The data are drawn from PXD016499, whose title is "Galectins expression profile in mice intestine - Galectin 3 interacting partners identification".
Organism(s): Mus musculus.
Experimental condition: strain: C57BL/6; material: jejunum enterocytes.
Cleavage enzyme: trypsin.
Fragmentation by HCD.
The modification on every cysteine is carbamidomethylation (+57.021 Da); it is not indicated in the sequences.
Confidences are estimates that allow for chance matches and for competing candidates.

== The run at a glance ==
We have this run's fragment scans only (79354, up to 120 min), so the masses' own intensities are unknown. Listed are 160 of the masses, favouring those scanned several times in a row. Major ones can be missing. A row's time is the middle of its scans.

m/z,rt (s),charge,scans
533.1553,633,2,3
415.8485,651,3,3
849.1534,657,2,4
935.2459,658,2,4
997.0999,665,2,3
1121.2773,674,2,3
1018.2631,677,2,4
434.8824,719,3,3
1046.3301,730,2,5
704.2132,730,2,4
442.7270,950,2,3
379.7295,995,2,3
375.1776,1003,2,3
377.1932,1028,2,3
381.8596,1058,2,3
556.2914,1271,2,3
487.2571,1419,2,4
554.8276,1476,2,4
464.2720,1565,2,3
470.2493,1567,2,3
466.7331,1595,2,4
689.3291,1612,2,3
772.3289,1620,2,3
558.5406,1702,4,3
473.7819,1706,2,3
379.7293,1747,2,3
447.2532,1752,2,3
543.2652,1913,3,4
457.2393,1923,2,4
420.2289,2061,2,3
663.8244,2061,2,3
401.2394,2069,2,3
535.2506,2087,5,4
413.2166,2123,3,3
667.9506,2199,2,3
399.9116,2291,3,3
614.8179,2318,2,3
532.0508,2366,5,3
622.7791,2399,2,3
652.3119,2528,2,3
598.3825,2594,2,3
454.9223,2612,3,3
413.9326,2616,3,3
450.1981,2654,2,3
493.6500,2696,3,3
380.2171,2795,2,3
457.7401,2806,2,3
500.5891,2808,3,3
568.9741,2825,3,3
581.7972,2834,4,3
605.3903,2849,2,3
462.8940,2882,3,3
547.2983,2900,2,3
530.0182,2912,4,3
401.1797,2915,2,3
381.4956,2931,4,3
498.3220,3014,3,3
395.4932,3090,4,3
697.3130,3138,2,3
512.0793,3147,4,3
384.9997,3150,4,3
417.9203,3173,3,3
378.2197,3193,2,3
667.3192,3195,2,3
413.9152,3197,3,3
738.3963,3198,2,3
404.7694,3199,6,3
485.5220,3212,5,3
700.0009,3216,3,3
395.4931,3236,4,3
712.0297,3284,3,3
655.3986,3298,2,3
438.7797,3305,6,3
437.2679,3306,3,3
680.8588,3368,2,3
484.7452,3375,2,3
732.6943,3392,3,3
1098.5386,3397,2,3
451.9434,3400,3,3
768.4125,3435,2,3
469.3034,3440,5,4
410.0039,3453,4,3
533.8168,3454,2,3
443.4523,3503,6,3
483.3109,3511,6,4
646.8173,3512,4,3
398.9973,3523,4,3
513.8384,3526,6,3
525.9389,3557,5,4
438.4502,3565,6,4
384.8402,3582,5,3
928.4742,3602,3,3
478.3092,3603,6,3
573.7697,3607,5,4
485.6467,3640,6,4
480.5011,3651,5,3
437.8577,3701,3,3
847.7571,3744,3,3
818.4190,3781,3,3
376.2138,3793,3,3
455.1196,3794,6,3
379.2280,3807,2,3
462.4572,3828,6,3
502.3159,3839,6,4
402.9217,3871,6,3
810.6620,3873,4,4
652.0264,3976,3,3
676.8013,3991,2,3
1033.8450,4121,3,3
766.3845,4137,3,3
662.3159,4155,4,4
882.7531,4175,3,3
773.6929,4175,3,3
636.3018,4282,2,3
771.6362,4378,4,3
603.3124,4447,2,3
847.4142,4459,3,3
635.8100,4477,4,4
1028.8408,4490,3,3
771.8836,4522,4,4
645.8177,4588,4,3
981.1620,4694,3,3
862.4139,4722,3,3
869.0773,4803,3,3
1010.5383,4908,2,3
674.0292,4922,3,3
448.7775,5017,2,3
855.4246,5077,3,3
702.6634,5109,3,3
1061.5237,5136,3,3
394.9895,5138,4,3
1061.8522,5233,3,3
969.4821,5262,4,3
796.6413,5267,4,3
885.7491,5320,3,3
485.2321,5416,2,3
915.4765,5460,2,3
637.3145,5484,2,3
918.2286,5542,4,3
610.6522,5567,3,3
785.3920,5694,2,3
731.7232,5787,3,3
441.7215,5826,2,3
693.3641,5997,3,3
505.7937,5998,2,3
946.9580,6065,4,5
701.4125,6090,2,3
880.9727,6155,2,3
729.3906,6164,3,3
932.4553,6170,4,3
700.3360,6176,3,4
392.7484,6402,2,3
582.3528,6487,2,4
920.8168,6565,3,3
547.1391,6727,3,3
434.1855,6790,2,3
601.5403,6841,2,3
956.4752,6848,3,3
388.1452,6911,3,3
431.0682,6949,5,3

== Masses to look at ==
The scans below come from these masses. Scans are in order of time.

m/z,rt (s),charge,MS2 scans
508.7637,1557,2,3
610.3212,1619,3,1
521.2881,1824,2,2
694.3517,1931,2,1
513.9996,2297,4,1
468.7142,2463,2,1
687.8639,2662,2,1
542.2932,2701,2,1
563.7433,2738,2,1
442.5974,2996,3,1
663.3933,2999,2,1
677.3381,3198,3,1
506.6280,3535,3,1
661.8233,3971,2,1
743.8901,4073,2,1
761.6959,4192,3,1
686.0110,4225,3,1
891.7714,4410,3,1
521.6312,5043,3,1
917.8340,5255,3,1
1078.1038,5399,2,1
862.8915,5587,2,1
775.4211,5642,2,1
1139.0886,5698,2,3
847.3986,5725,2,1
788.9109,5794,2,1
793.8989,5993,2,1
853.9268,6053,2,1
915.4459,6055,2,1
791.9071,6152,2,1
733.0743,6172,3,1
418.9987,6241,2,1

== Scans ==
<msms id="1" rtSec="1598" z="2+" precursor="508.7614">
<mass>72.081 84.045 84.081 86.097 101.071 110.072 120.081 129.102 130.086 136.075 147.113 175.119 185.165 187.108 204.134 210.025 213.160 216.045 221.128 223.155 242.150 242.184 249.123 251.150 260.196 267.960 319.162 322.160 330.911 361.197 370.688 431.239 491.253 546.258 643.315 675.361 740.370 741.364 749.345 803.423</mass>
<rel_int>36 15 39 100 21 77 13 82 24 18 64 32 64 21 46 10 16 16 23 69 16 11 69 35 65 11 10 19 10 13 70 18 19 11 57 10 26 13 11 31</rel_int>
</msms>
Rank 1: HIQFTADGK
P(correct): 99%
Alternative assignments: nothing close
Identified fragments: 84.045 [imm(Q-NH3)] | 84.081 [imm(K-NH3)] | 86.097 [imm(L/I)] | 101.071 [imm(Q)] | 110.072 [imm(H)] | 120.081 [imm(F)] | 129.102 [y1-H2O] | 130.086 [y1-NH3] | 147.113 [y1] | 187.108 [y2-NH3] | 204.134 [y2] | 223.155 [a2] | 251.150 [b2] | 319.162 [y3] | 361.197 [b3-H2O] | 749.345 [y7-NH3]

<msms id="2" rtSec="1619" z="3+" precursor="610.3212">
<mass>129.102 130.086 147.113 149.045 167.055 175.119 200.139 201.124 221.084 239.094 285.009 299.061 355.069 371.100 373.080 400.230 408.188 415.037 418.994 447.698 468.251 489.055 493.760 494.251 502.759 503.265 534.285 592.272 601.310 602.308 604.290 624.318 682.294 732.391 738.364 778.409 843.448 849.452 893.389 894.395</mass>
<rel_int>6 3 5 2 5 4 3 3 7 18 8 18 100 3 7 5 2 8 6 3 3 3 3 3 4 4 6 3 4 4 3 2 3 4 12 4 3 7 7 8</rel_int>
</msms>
Rank 1: VEHGALVHHAGTVTCLK
P(correct): 90%
Alternative assignments: nothing close
Identified fragments: 129.102 [y1-H2O] | 130.086 [y1-NH3] | 147.113 [y1] | 201.124 [a2] | 493.760 [y9(2+)] | 503.265 [y4-H2O] | 534.285 [y15(3+)] | 732.391 [y14(2+)] | 778.409 [y7] | 843.448 [b8] | 849.452 [y8]
Probable co-eluting peptide: WATHGEPNPVNSHPQR, charge 3, m/z 609.63; its peaks: 175.119 [y1] | 400.230 [y3] | 624.318 [y5] | 682.294 [b6] | 738.364 [y6] | 893.389 [b8]

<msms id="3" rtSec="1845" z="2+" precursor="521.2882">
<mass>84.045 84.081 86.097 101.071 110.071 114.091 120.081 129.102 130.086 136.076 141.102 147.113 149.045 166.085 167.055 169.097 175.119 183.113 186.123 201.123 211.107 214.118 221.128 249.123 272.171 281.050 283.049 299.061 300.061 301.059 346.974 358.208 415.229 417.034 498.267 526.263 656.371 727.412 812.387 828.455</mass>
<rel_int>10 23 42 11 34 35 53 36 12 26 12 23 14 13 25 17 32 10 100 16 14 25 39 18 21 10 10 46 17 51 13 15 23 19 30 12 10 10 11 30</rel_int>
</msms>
Rank 1: NVTAIQGPGGK
P(correct): 99%
Alternative assignments: nothing close
Identified fragments: 84.045 [imm(Q-NH3)] | 84.081 [imm(K-NH3)] | 86.097 [imm(L/I)] | 101.071 [imm(Q)] | 129.102 [y1-H2O] | 130.086 [y1-NH3] | 147.113 [y1] | 186.123 [a2] | 214.118 [b2] | 358.208 [y4] | 415.229 [y5] | 526.263 [y6-NH3] | 656.371 [y7] | 727.412 [y8] | 828.455 [y9]

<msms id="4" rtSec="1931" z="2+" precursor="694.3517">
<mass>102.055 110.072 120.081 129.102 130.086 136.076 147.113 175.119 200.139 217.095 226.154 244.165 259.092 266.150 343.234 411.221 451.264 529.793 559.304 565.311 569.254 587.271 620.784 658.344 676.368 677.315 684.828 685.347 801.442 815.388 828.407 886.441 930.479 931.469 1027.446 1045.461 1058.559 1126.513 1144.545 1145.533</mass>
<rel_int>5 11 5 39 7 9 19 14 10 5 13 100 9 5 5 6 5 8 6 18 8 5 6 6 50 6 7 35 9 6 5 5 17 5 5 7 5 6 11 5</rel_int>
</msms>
Rank 1: EEAKEEISEVPK
P(correct): 99%
Alternative assignments: nothing close
Identified fragments: 102.055 [a1] | 129.102 [y1-H2O] | 130.086 [y1-NH3] | 147.113 [y1] | 200.139 [internal AK] | 226.154 [y2-H2O] | 244.165 [y2] | 259.092 [b2] | 343.234 [y3] | 529.793 [y9(2+)] | 559.304 [y5] | 565.311 [y10(2+)] | 569.254 [b5-H2O] | 587.271 [b5] | 685.347 [precursor-H2O(2+)] | 801.442 [y7] | 930.479 [y8] | 1027.446 [b9-H2O] | 1045.461 [b9] | 1058.559 [y9] | 1126.513 [b10-H2O] | 1144.545 [b10]

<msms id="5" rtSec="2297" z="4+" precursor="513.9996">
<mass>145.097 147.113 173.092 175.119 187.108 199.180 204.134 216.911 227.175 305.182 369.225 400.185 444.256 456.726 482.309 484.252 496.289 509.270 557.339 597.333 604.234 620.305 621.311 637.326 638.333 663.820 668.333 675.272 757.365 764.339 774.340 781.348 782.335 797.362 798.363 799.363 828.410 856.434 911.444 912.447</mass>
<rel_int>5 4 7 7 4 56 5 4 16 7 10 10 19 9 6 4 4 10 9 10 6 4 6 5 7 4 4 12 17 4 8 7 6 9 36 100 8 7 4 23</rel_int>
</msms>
Rank 1: none found

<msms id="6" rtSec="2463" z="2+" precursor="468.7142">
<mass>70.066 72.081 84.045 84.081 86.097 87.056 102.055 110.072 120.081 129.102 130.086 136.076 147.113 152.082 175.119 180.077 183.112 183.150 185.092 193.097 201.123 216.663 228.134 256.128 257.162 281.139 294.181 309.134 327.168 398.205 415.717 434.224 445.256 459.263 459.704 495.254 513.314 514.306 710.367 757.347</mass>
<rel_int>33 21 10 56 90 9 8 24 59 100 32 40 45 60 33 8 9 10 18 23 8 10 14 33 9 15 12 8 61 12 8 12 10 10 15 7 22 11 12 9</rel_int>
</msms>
Rank 1: (+42.01)-HFDSNFK
P(correct): 90%
Alternative assignments: nothing close
Identified fragments: 84.081 [imm(K-NH3)] | 87.056 [imm(N)] | 110.072 [imm(H)] | 120.081 [imm(F)] | 129.102 [y1-H2O] | 130.086 [y1-NH3] | 147.113 [y1] | 152.082 [a1] | 180.077 [b1] | 294.181 [y2] | 309.134 [b2-H2O] | 459.704 [precursor-H2O(2+)] | 495.254 [y4] | 757.347 [y6]

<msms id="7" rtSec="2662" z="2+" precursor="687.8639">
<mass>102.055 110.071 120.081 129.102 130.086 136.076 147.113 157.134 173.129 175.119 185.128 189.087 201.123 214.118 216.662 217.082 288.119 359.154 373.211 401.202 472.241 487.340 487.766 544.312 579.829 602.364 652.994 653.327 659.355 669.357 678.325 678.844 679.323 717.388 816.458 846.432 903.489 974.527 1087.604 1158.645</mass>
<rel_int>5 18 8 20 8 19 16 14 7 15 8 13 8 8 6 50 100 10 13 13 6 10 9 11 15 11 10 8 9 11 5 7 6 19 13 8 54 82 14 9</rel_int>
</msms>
Rank 1: SEAIASVDDAIRK
P(correct): 99%
Alternative assignments: nothing close
Identified fragments: 102.055 [imm(E)] | 129.102 [y1-H2O] | 130.086 [y1-NH3] | 147.113 [y1] | 157.134 [internal AI-CO] | 185.128 [internal AI] | 189.087 [a2] | 217.082 [b2] | 288.119 [b3] | 373.211 [a4] | 401.202 [b4] | 472.241 [b5] | 487.340 [y4] | 487.766 [y9(2+)] | 544.312 [y10(2+)] | 579.829 [y11(2+)] | 602.364 [y5] | 717.388 [y6] | 816.458 [y7] | 903.489 [y8] | 974.527 [y9] | 1087.604 [y10] | 1158.645 [y11]

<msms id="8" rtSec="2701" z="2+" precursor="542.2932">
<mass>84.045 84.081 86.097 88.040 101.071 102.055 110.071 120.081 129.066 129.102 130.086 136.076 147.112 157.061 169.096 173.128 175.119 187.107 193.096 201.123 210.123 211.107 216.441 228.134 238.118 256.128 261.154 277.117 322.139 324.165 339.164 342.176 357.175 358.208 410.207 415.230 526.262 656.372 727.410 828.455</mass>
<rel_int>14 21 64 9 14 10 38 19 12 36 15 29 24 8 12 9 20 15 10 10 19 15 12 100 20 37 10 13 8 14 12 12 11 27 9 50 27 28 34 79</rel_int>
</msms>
Relative to scan 3, this peptide measures about 42.01 Da heavier. The peaks in common include that scan's y1, y4, y5, y7, y8 and y9. Moved by the same mass: that scan's b2 to 256.128.
Rank 1: (+42.01)-NVTAIQGPGGK
P(correct): 85%
Alternative assignments: nothing close
Identified fragments: 84.045 [imm(Q-NH3)] | 84.081 [imm(K-NH3)] | 86.097 [imm(L/I)] | 101.071 [imm(Q)] | 129.066 [a1] | 129.102 [y1-H2O] | 130.086 [y1-NH3] | 147.112 [y1] | 157.061 [b1] | 173.128 [internal VT-CO] | 187.107 [y2-NH3] | 201.123 [internal VT] | 228.134 [a2] | 238.118 [b2-H2O] | 256.128 [b2] | 261.154 [y3] | 339.164 [b3-H2O] | 357.175 [b3] | 358.208 [y4] | 410.207 [b4-H2O] | 415.230 [y5] | 526.262 [y6-NH3] | 656.372 [y7] | 727.410 [y8] | 828.455 [y9]

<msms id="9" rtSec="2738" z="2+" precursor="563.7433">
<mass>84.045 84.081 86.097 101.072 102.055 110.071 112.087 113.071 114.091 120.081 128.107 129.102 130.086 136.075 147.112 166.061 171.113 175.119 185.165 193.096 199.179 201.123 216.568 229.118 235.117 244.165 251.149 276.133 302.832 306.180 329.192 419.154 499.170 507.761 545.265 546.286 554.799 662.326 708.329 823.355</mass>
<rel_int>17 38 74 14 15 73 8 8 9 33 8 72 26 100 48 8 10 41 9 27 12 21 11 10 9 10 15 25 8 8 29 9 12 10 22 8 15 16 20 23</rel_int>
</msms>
Rank 1: (+26.02)-NYDYSEPGR
P(correct): 85%
Alternative assignments: nothing close
Identified fragments: 84.045 [imm(E-H2O)] | 102.055 [imm(E)] | 112.087 [imm(R-NH3)] | 113.071 [a1] | 136.075 [imm(Y)] | 175.119 [y1] | 276.133 [a2] | 329.192 [y3] | 419.154 [b3] | 545.265 [y5] | 708.329 [y6] | 823.355 [y7]

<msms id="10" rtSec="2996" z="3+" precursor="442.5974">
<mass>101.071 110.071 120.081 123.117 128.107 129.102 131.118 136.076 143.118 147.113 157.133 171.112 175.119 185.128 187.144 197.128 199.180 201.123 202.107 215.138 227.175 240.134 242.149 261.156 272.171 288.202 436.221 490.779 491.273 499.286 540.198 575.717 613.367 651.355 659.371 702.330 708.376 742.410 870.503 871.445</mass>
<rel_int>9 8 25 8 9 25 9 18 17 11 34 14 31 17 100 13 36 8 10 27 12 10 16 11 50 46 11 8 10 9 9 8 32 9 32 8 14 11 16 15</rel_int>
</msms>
Rank 1: TIIQKEPIDLR
P(correct): 99%
Alternative assignments: nothing close
Identified fragments: 101.071 [imm(Q)] | 175.119 [y1] | 187.144 [a2] | 197.128 [b2-H2O] | 215.138 [b2] | 288.202 [y2] | 490.779 [y8-H2O(2+)] | 491.273 [y8-NH3(2+)] | 499.286 [y4-NH3] | 613.367 [y5] | 742.410 [y6] | 870.503 [y7]

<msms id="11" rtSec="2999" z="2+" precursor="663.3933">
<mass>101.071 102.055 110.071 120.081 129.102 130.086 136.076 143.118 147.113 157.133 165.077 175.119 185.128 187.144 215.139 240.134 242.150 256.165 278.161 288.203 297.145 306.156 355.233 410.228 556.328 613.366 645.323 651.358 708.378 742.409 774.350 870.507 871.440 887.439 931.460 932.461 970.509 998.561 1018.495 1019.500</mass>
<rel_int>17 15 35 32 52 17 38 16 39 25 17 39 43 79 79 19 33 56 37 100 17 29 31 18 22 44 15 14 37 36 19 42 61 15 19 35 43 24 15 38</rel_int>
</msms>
Same neutral mass as scan 10, at another charge and at about the same time. Recurring here: that scan's b2, y1, y2, y5, y6 and y7.
Rank 1: TIIQKEPIDLR
P(correct): 99%
Alternative assignments: nothing close
Identified fragments: 101.071 [imm(Q)] | 102.055 [imm(E)] | 175.119 [y1] | 187.144 [a2] | 215.139 [b2] | 288.203 [y2] | 355.233 [internal IIQ] | 556.328 [y9(2+)] | 613.366 [y5] | 742.409 [y6] | 870.507 [y7] | 998.561 [y8]

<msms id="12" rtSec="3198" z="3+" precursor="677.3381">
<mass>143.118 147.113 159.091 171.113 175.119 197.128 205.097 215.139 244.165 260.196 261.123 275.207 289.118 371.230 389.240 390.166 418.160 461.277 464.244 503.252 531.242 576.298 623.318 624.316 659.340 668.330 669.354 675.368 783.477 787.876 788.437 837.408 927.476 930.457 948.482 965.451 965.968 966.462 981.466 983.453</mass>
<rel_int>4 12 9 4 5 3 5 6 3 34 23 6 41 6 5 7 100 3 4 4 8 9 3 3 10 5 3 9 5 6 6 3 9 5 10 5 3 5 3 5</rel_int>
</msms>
Rank 1: VAWVSHDSTVCLVDADKK
P(correct): 99%
Alternative assignments: nothing close
Identified fragments: 143.118 [a2] | 147.113 [y1] | 159.091 [imm(W)] | 171.113 [b2] | 275.207 [y2] | 576.298 [y5] | 675.368 [y6] | 787.876 [y14(2+)] | 837.408 [y15(2+)] | 930.457 [y16(2+)] | 948.482 [y8] | 965.451 [b9-H2O] | 965.968 [y17(2+)] | 966.462 [y17(2+) isotope] | 983.453 [b9]

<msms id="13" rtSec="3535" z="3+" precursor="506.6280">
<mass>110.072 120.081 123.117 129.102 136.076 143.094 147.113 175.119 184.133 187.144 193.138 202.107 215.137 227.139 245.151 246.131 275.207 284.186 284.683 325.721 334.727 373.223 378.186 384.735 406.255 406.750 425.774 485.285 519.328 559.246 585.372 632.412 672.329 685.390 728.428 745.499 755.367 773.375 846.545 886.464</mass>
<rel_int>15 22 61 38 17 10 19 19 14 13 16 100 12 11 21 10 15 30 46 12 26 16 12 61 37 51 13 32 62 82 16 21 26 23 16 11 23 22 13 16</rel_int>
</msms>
Rank 1: RATDDITLLPFKK
P(correct): 99%
Alternative assignments: nothing close
Identified fragments: 120.081 [imm(F)] | 129.102 [y1-H2O] | 147.113 [y1] | 275.207 [y2] | 373.223 [internal PFK] | 378.186 [b7-H2O(2+)] | 519.328 [y4] | 559.246 [b5] | 632.412 [y5] | 672.329 [b6] | 745.499 [y6] | 755.367 [b7-H2O] | 773.375 [b7] | 846.545 [y7] | 886.464 [b8]

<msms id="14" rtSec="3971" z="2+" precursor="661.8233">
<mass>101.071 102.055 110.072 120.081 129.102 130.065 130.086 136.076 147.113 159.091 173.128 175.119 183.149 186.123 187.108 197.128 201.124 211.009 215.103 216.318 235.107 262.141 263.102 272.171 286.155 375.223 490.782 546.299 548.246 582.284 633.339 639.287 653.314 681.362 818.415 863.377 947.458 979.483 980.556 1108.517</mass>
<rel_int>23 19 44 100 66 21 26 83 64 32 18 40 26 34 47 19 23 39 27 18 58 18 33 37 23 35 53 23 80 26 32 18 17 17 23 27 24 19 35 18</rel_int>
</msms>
Rank 1: DFIEHVFSNSK
P(correct): 99%
Alternative assignments: nothing close
Identified fragments: 102.055 [imm(E)] | 110.072 [imm(H)] | 120.081 [imm(F)] | 129.102 [y1-H2O] | 130.086 [y1-NH3] | 147.113 [y1] | 235.107 [a2] | 263.102 [b2] | 582.284 [y5] | 653.314 [precursor-NH3(2+)] | 681.362 [y6] | 818.415 [y7] | 947.458 [y8]

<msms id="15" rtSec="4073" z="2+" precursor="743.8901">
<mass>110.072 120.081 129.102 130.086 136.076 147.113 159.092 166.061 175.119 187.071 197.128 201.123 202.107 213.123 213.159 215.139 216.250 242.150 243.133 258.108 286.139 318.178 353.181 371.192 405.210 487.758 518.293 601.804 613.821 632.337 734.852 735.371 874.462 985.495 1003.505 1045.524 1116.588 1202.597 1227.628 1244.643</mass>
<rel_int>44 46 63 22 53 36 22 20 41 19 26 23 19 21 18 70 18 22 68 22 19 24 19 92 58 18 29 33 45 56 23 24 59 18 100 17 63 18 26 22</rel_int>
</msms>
Rank 1: LEQLEELNLSGNK
P(correct): 99%
Alternative assignments: nothing close
Identified fragments: 129.102 [y1-H2O] | 130.086 [y1-NH3] | 147.113 [y1] | 201.123 [internal LS] | 215.139 [a2] | 242.150 [internal QL] | 243.133 [b2] | 258.108 [internal EQ] | 318.178 [y3] | 353.181 [b3-H2O] | 371.192 [b3] | 405.210 [y4] | 518.293 [y5] | 613.821 [y11-H2O(2+)] | 632.337 [y6] | 735.371 [precursor-NH3(2+)] | 874.462 [y8] | 985.495 [y9-H2O] | 1003.505 [y9] | 1116.588 [y10] | 1227.628 [y11-NH3] | 1244.643 [y11]

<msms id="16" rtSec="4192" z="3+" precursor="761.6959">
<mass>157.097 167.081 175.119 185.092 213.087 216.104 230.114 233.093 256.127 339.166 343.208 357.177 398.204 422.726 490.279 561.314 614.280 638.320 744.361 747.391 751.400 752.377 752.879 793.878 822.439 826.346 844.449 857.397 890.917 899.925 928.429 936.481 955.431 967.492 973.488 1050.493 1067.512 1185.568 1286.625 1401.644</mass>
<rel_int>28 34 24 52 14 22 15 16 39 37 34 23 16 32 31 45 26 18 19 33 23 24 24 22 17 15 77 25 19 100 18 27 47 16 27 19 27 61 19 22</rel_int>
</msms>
Rank 1: (+42.01)-AAATQPDGKDTPDEPWAFPAR
P(correct): 90%
Alternative assignments: nothing close
Identified fragments: 157.097 [a2] | 167.081 [b2-H2O] | 175.119 [y1] | 185.092 [b2] | 213.087 [internal PD] | 230.114 [internal TQ] | 256.127 [b3] | 339.166 [b4-H2O] | 343.208 [y3] | 357.177 [b4] | 398.204 [internal ATQP] | 422.726 [y7(2+)] | 490.279 [y4] | 561.314 [y5] | 614.280 [internal PDGKDT] | 747.391 [y6] | 793.878 [y14(2+)] | 844.449 [y7] | 890.917 [y16-H2O(2+)] | 899.925 [y16(2+)] | 955.431 [y17-NH3(2+)] | 973.488 [y8] | 1185.568 [y10] | 1286.625 [y11] | 1401.644 [y12]

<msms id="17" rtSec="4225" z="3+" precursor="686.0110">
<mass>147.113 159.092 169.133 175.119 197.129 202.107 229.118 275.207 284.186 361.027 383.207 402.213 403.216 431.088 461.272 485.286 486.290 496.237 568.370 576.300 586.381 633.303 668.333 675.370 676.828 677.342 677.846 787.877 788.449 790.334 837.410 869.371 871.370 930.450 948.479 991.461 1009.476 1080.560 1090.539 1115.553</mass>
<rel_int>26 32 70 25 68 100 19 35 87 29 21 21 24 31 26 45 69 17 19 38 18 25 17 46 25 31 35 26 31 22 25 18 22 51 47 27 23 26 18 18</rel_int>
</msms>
Compared with scan 12, the neutral mass is about 26.02 Da heavier. The peaks in common include that scan's y1, y2, y5, y6, y8, y14(2+), y15(2+) and y16(2+). Shifted by that mass: scan 12's b2 to 197.129, b9 to 1009.476.
Rank 1: (+26.02)-VAWVSHDSTVCLVDADKK
P(correct): 80%
Alternative assignments: nothing close
Identified fragments: 147.113 [y1] | 159.092 [imm(W)] | 169.133 [a2] | 197.129 [b2] | 275.207 [y2] | 383.207 [b3] | 461.272 [y4] | 496.237 [b9-H2O(2+)] | 576.300 [y5] | 675.370 [y6] | 787.877 [y14(2+)] | 788.449 [y7] | 837.410 [y15(2+)] | 930.450 [y16(2+)] | 948.479 [y8] | 991.461 [b9-H2O] | 1009.476 [b9] | 1090.539 [b10-H2O]

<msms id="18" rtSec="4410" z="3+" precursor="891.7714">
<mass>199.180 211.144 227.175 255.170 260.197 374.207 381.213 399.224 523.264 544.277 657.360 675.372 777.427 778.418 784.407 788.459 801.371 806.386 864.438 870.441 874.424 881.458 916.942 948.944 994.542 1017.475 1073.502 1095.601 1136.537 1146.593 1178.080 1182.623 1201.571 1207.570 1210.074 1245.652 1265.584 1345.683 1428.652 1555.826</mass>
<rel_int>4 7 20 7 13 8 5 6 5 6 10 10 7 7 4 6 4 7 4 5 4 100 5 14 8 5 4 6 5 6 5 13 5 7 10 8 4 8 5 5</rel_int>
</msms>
Rank 1: (+42.01)-LVSGIQHPGSAGVYETTQHFM(+15.99)DIK
P(correct): 35%
Alternative assignments: nothing close
Identified fragments: 227.175 [a2] | 255.170 [b2] | 260.197 [y2] | 381.213 [b4-H2O] | 399.224 [b4] | 777.427 [b7] | 806.386 [y6] | 870.441 [b17(2+)] | 916.942 [y17-CH4SO(2+)] | 948.944 [y17(2+)] | 1017.475 [y18(2+)] | 1136.537 [y9] | 1146.593 [b12] | 1178.080 [y22-CH4SO(2+)] | 1201.571 [y22-NH3(2+)] | 1207.570 [b22(2+)] | 1210.074 [y22(2+)] | 1245.652 [b13] | 1265.584 [y10] | 1428.652 [y11]

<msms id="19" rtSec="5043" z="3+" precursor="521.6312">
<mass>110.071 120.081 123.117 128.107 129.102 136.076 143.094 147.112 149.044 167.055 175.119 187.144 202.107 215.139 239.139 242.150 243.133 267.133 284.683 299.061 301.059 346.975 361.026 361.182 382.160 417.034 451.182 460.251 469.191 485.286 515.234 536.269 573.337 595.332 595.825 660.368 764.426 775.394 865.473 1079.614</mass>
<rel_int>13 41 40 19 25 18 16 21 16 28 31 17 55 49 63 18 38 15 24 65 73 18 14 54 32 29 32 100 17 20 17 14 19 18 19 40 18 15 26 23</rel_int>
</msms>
Rank 1: IEIQTLTGLFKGDK
P(correct): 90%
Alternative assignments: nothing close
Identified fragments: 120.081 [imm(F)] | 129.102 [y1-H2O] | 147.112 [y1] | 215.139 [a2] | 243.133 [b2] | 595.332 [y11-H2O(2+)] | 595.825 [y11-NH3(2+)] | 764.426 [y7] | 865.473 [y8] | 1079.614 [y10]

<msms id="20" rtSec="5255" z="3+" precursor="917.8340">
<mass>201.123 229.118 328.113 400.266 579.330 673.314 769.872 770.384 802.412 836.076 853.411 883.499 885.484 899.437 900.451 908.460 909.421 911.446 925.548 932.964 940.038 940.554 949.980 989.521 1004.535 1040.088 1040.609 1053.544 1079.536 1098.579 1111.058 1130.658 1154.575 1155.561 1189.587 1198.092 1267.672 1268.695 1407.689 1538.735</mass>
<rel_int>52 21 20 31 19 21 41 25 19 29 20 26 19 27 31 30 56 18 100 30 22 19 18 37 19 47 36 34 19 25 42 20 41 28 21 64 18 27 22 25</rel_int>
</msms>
Rank 1: SKDDQVTVIGAGVTLHEALAAAESLKK
P(correct): 60%
Alternative assignments: nothing close
Identified fragments: 673.314 [b6] | 802.412 [b16-H2O(2+)] | 883.499 [y18(2+)] | 940.038 [y19(2+)] | 1040.088 [y21(2+)] | 1130.658 [y11] | 1154.575 [b12-NH3] | 1268.695 [y25(2+)]

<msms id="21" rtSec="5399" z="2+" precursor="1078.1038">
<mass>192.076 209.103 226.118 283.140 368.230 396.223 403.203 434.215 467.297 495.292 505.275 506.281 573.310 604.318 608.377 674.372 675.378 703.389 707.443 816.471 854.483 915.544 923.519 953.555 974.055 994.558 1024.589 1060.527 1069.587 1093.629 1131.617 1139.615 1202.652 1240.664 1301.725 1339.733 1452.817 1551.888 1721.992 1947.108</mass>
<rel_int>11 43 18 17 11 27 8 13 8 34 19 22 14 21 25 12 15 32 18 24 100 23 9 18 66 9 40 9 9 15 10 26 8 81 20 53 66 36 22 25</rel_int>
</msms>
Rank 1: AHPQGLVLVTDAVPALGLGNGR
P(correct): 99%
Alternative assignments: nothing close
Identified fragments: 209.103 [b2] | 226.118 [internal PQ] | 283.140 [internal PQG] | 396.223 [internal PQGL] | 403.203 [y4] | 434.215 [b4] | 495.292 [internal PQGLV] | 573.310 [y6] | 604.318 [b6] | 608.377 [internal PQGLVL] | 703.389 [b7] | 816.471 [b8] | 854.483 [y9] | 915.544 [b9] | 953.555 [y10] | 974.055 [y20(2+)] | 1024.589 [y11] | 1069.587 [precursor-NH3(2+)] | 1131.617 [b11] | 1139.615 [y12] | 1202.652 [b12] | 1240.664 [y13] | 1301.725 [b13] | 1339.733 [y14] | 1452.817 [y15] | 1551.888 [y16] | 1721.992 [y18] | 1947.108 [y20]

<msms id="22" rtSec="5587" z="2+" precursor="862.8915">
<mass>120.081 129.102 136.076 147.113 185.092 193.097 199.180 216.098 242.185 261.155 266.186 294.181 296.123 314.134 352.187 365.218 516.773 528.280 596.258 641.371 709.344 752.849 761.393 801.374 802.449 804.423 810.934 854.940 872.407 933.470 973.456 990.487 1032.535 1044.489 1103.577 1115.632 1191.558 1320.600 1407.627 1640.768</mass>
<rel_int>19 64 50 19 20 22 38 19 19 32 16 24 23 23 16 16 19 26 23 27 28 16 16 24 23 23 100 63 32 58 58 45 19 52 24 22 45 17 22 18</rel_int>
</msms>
Rank 1: GYPSEFATYLNFCR
P(correct): 99%
Alternative assignments: nothing close
Identified fragments: 120.081 [imm(F)] | 136.076 [imm(Y)] | 193.097 [a2] | 296.123 [internal PSE-H2O] | 314.134 [internal PSE] | 596.258 [y4] | 709.344 [y5] | 752.849 [y12(2+)] | 872.407 [y6] | 973.456 [y7] | 1044.489 [y8] | 1191.558 [y9] | 1320.600 [y10] | 1407.627 [y11]

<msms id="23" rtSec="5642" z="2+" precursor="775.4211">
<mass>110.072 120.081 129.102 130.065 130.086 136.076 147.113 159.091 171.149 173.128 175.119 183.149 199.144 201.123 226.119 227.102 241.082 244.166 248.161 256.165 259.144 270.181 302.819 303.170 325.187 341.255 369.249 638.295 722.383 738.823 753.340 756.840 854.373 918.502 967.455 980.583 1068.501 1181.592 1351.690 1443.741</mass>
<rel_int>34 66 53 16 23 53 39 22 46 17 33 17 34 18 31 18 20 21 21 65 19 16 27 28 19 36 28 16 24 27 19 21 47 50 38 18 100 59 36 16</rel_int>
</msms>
Rank 1: VVGLITITDCFSPK
P(correct): 99%
Alternative assignments: nothing close
Identified fragments: 120.081 [imm(F)] | 129.102 [y1-H2O] | 130.086 [y1-NH3] | 147.113 [y1] | 171.149 [a2] | 199.144 [b2] | 244.166 [y2] | 256.165 [b3] | 270.181 [internal VGL] | 341.255 [a4] | 369.249 [b4] | 638.295 [y5] | 854.373 [y7] | 967.455 [y8] | 1068.501 [y9] | 1181.592 [y10] | 1351.690 [y12]

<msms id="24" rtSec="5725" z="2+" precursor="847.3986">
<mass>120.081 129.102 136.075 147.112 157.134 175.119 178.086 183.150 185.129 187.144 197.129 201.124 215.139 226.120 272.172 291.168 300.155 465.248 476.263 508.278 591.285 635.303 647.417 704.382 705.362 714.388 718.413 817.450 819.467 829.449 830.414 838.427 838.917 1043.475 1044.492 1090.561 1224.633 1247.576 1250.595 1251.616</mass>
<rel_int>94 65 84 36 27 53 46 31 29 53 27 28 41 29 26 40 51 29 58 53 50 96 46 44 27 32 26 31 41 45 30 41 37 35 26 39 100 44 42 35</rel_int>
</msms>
Rank 1: IADFGFSNEFTFGNK
P(correct): 90%
Alternative assignments: nothing close
Identified fragments: 120.081 [imm(F)] | 129.102 [y1-H2O] | 147.112 [y1] | 157.134 [a2] | 185.129 [b2] | 300.155 [b3] | 465.248 [y4] | 1043.475 [y9] | 1247.576 [y11]

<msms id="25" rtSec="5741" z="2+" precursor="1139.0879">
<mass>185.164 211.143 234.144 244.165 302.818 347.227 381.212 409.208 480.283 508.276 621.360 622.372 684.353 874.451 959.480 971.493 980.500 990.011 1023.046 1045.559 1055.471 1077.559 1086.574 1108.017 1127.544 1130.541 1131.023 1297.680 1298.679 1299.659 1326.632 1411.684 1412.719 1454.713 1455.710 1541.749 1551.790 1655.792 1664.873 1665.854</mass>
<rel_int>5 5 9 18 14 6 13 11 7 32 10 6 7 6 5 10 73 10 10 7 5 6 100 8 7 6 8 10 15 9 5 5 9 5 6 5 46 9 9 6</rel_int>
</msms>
Rank 1: LGQPLLNEN(+0.98)PQLTEGWEIPK
P(correct): 80%
Alternative assignments: nothing close
Identified fragments: 244.165 [y2] | 959.480 [y8] | 980.500 [b9] | 990.011 [y17(2+)] | 1077.559 [b10] | 1297.680 [y11] | 1298.679 [y11 isotope] | 1541.749 [y13] | 1655.792 [y14]

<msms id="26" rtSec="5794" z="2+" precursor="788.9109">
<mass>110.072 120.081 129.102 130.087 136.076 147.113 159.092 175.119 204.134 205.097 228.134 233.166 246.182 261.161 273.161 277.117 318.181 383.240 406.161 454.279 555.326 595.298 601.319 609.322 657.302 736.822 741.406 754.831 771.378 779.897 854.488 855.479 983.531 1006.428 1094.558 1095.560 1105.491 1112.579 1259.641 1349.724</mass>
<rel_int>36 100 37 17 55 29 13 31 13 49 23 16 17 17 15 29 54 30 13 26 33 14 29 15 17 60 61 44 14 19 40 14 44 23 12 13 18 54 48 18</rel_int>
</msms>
Rank 1: FGLFEELWTAHVK
P(correct): 99%
Alternative assignments: nothing close
Identified fragments: 110.072 [imm(H)] | 120.081 [imm(F)] | 129.102 [y1-H2O] | 130.087 [y1-NH3] | 147.113 [y1] | 159.092 [imm(W)] | 205.097 [b2] | 233.166 [internal LF-CO] | 246.182 [y2] | 261.161 [internal LF] | 277.117 [internal FE] | 318.181 [b3] | 383.240 [y3] | 406.161 [internal FEE] | 454.279 [y4] | 555.326 [y5] | 741.406 [y6] | 854.488 [y7] | 983.531 [y8] | 1094.558 [y9-H2O] | 1095.560 [y9-H2O isotope] | 1112.579 [y9] | 1259.641 [y10]

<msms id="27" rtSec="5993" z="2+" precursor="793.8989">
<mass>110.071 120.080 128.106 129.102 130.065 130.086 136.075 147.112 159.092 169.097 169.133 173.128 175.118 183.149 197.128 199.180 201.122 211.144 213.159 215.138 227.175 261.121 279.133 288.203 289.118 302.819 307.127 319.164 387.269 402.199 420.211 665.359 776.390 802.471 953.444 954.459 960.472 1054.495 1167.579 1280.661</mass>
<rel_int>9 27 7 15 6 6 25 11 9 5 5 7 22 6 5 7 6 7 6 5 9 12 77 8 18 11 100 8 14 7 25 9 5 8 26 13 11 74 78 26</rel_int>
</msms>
Rank 1: (+42.01)-TYIITCQYDVLR
P(correct): 80%
Alternative assignments: nothing close
Identified fragments: 136.075 [imm(Y)] | 175.118 [y1] | 197.128 [internal IT-H2O] | 199.180 [internal II-CO] | 213.159 [internal VL] | 215.138 [internal IT] | 227.175 [internal II] | 279.133 [a2] | 288.203 [y2] | 289.118 [b2-H2O] | 307.127 [b2] | 387.269 [y3] | 402.199 [b3-H2O] | 420.211 [b3] | 665.359 [y5] | 776.390 [y6-NH3] | 953.444 [y7] | 1054.495 [y8] | 1167.579 [y9] | 1280.661 [y10]

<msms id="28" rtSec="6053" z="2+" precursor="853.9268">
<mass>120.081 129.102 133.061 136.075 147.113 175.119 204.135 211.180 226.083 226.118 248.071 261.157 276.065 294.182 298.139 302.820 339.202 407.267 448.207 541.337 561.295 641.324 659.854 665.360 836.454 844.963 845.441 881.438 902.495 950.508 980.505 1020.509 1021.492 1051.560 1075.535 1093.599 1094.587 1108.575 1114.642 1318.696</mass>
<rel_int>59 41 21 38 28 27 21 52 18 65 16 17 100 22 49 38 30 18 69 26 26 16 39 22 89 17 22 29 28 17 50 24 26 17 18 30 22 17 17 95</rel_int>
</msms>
Rank 1: DCIPQIVTDYLQNK
P(correct): 99%
Alternative assignments: nothing close
Identified fragments: 129.102 [y1-H2O] | 136.075 [imm(Y)] | 147.113 [y1] | 248.071 [a2] | 261.157 [y2] | 276.065 [b2] | 339.202 [internal IPQ] | 659.854 [y11(2+)] | 665.360 [y5] | 881.438 [y7] | 980.505 [y8] | 1093.599 [y9] | 1318.696 [y11]

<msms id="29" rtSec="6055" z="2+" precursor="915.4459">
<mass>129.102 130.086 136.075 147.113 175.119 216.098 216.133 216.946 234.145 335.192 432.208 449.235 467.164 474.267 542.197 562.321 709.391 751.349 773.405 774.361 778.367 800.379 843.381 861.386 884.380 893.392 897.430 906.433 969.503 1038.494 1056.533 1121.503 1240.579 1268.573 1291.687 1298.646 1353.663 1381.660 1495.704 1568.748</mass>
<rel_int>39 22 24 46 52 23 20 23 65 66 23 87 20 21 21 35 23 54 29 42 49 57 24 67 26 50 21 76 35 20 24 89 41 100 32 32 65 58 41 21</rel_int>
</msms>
Rank 1: FDRGYISPYFINTSK, carrying a sodium ion in place of a proton (+21.982 Da) at an undetermined site
P(correct): 90%
Alternative assignments: nothing close
Identified fragments: 129.102 [y1-H2O] | 130.086 [y1-NH3] | 136.075 [imm(Y)] | 147.113 [y1] | 216.098 [internal NT] | 216.133 [y2-H2O] | 234.145 [y2] | 335.192 [y3] | 432.208 [y4-NH3] | 449.235 [y4] | 562.321 [y5] | 709.391 [y6] | 773.405 [y13(2+)] | 774.361 [b6] | 843.381 [b7-H2O] | 861.386 [b7] | 906.433 [precursor-H2O(2+)] | 969.503 [y8] | 1056.533 [y9] | 1121.503 [b9] | 1240.579 [a10] | 1268.573 [b10] | 1353.663 [a11] | 1381.660 [b11] | 1495.704 [b12]

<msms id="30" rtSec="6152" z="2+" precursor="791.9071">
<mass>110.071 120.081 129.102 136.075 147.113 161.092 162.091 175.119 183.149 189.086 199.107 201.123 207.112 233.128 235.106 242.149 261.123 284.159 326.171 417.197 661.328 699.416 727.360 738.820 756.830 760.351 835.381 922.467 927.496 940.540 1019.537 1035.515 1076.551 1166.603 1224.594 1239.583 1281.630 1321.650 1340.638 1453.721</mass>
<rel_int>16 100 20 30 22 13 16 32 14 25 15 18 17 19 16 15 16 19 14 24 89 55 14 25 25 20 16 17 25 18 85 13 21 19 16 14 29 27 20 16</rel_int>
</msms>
Rank 1: TSIDFPDDTLAFIK
P(correct): 90%
Alternative assignments: nothing close
Identified fragments: 120.081 [imm(F)] | 129.102 [y1-H2O] | 147.113 [y1] | 161.092 [a2] | 189.086 [b2] | 201.123 [internal SI] | 284.159 [b3-H2O] | 417.197 [b4] | 1019.537 [y9] | 1166.603 [y10] | 1281.630 [y11]
Probable co-eluting peptide: FSSDELQILTYQLCHTYVR, charge 3, m/z 791.72; its peaks: 175.119 [y1] | 235.106 [b2] | 835.381 [y6] | 1239.583 [y9] | 1340.638 [y10] | 1453.721 [y11]

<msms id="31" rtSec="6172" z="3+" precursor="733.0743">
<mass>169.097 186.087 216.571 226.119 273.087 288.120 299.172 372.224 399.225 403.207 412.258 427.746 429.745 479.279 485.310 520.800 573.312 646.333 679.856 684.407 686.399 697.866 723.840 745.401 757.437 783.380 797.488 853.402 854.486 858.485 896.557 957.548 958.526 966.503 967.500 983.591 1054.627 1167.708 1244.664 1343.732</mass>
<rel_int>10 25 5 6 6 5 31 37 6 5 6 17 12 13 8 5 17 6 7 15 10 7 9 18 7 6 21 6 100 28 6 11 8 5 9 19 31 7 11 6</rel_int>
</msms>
Rank 1: no reliable match

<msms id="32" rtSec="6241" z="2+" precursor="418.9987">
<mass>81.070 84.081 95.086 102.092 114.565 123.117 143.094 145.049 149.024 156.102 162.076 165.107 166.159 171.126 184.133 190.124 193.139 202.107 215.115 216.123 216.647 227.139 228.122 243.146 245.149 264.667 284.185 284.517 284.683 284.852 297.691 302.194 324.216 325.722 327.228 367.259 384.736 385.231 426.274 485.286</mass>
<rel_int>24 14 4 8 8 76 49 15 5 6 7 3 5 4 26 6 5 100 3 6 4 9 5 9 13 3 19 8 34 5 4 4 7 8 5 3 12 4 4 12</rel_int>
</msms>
Rank 1: not identified

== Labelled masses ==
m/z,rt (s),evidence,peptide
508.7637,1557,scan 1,HIQFTADGK
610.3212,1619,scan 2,VEHGALVHHAGTVTCLK
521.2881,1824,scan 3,NVTAIQGPGGK
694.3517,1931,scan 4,EEAKEEISEVPK
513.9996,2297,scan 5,unknown
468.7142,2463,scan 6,(+42.01)-HFDSNFK
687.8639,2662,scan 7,SEAIASVDDAIRK
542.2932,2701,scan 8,(+42.01)-NVTAIQGPGGK
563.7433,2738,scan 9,(+26.02)-NYDYSEPGR
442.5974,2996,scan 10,TIIQKEPIDLR
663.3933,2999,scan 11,TIIQKEPIDLR
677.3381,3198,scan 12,VAWVSHDSTVCLVDADKK
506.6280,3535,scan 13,RATDDITLLPFKK
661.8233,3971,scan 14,DFIEHVFSNSK
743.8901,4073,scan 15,LEQLEELNLSGNK
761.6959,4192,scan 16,(+42.01)-AAATQPDGKDTPDEPWAFPAR
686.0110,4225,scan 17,(+26.02)-VAWVSHDSTVCLVDADKK (uncertain)
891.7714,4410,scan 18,(+42.01)-LVSGIQHPGSAGVYETTQHFM(+15.99)DIK (only a guess)
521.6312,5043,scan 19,IEIQTLTGLFKGDK
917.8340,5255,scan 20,SKDDQVTVIGAGVTLHEALAAAESLKK (uncertain)
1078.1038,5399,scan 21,AHPQGLVLVTDAVPALGLGNGR
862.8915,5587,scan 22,GYPSEFATYLNFCR
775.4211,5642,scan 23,VVGLITITDCFSPK
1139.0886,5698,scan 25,LGQPLLNEN(+0.98)PQLTEGWEIPK (uncertain)
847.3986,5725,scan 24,IADFGFSNEFTFGNK
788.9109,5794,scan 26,FGLFEELWTAHVK
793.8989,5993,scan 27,(+42.01)-TYIITCQYDVLR (uncertain)
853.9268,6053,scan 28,DCIPQIVTDYLQNK
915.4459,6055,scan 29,FDRGYISPYFINTSK with a sodium ion in place of a proton (+21.982 Da); the site is not settled
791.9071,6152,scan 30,TSIDFPDDTLAFIK
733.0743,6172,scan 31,unknown
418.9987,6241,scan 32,unknown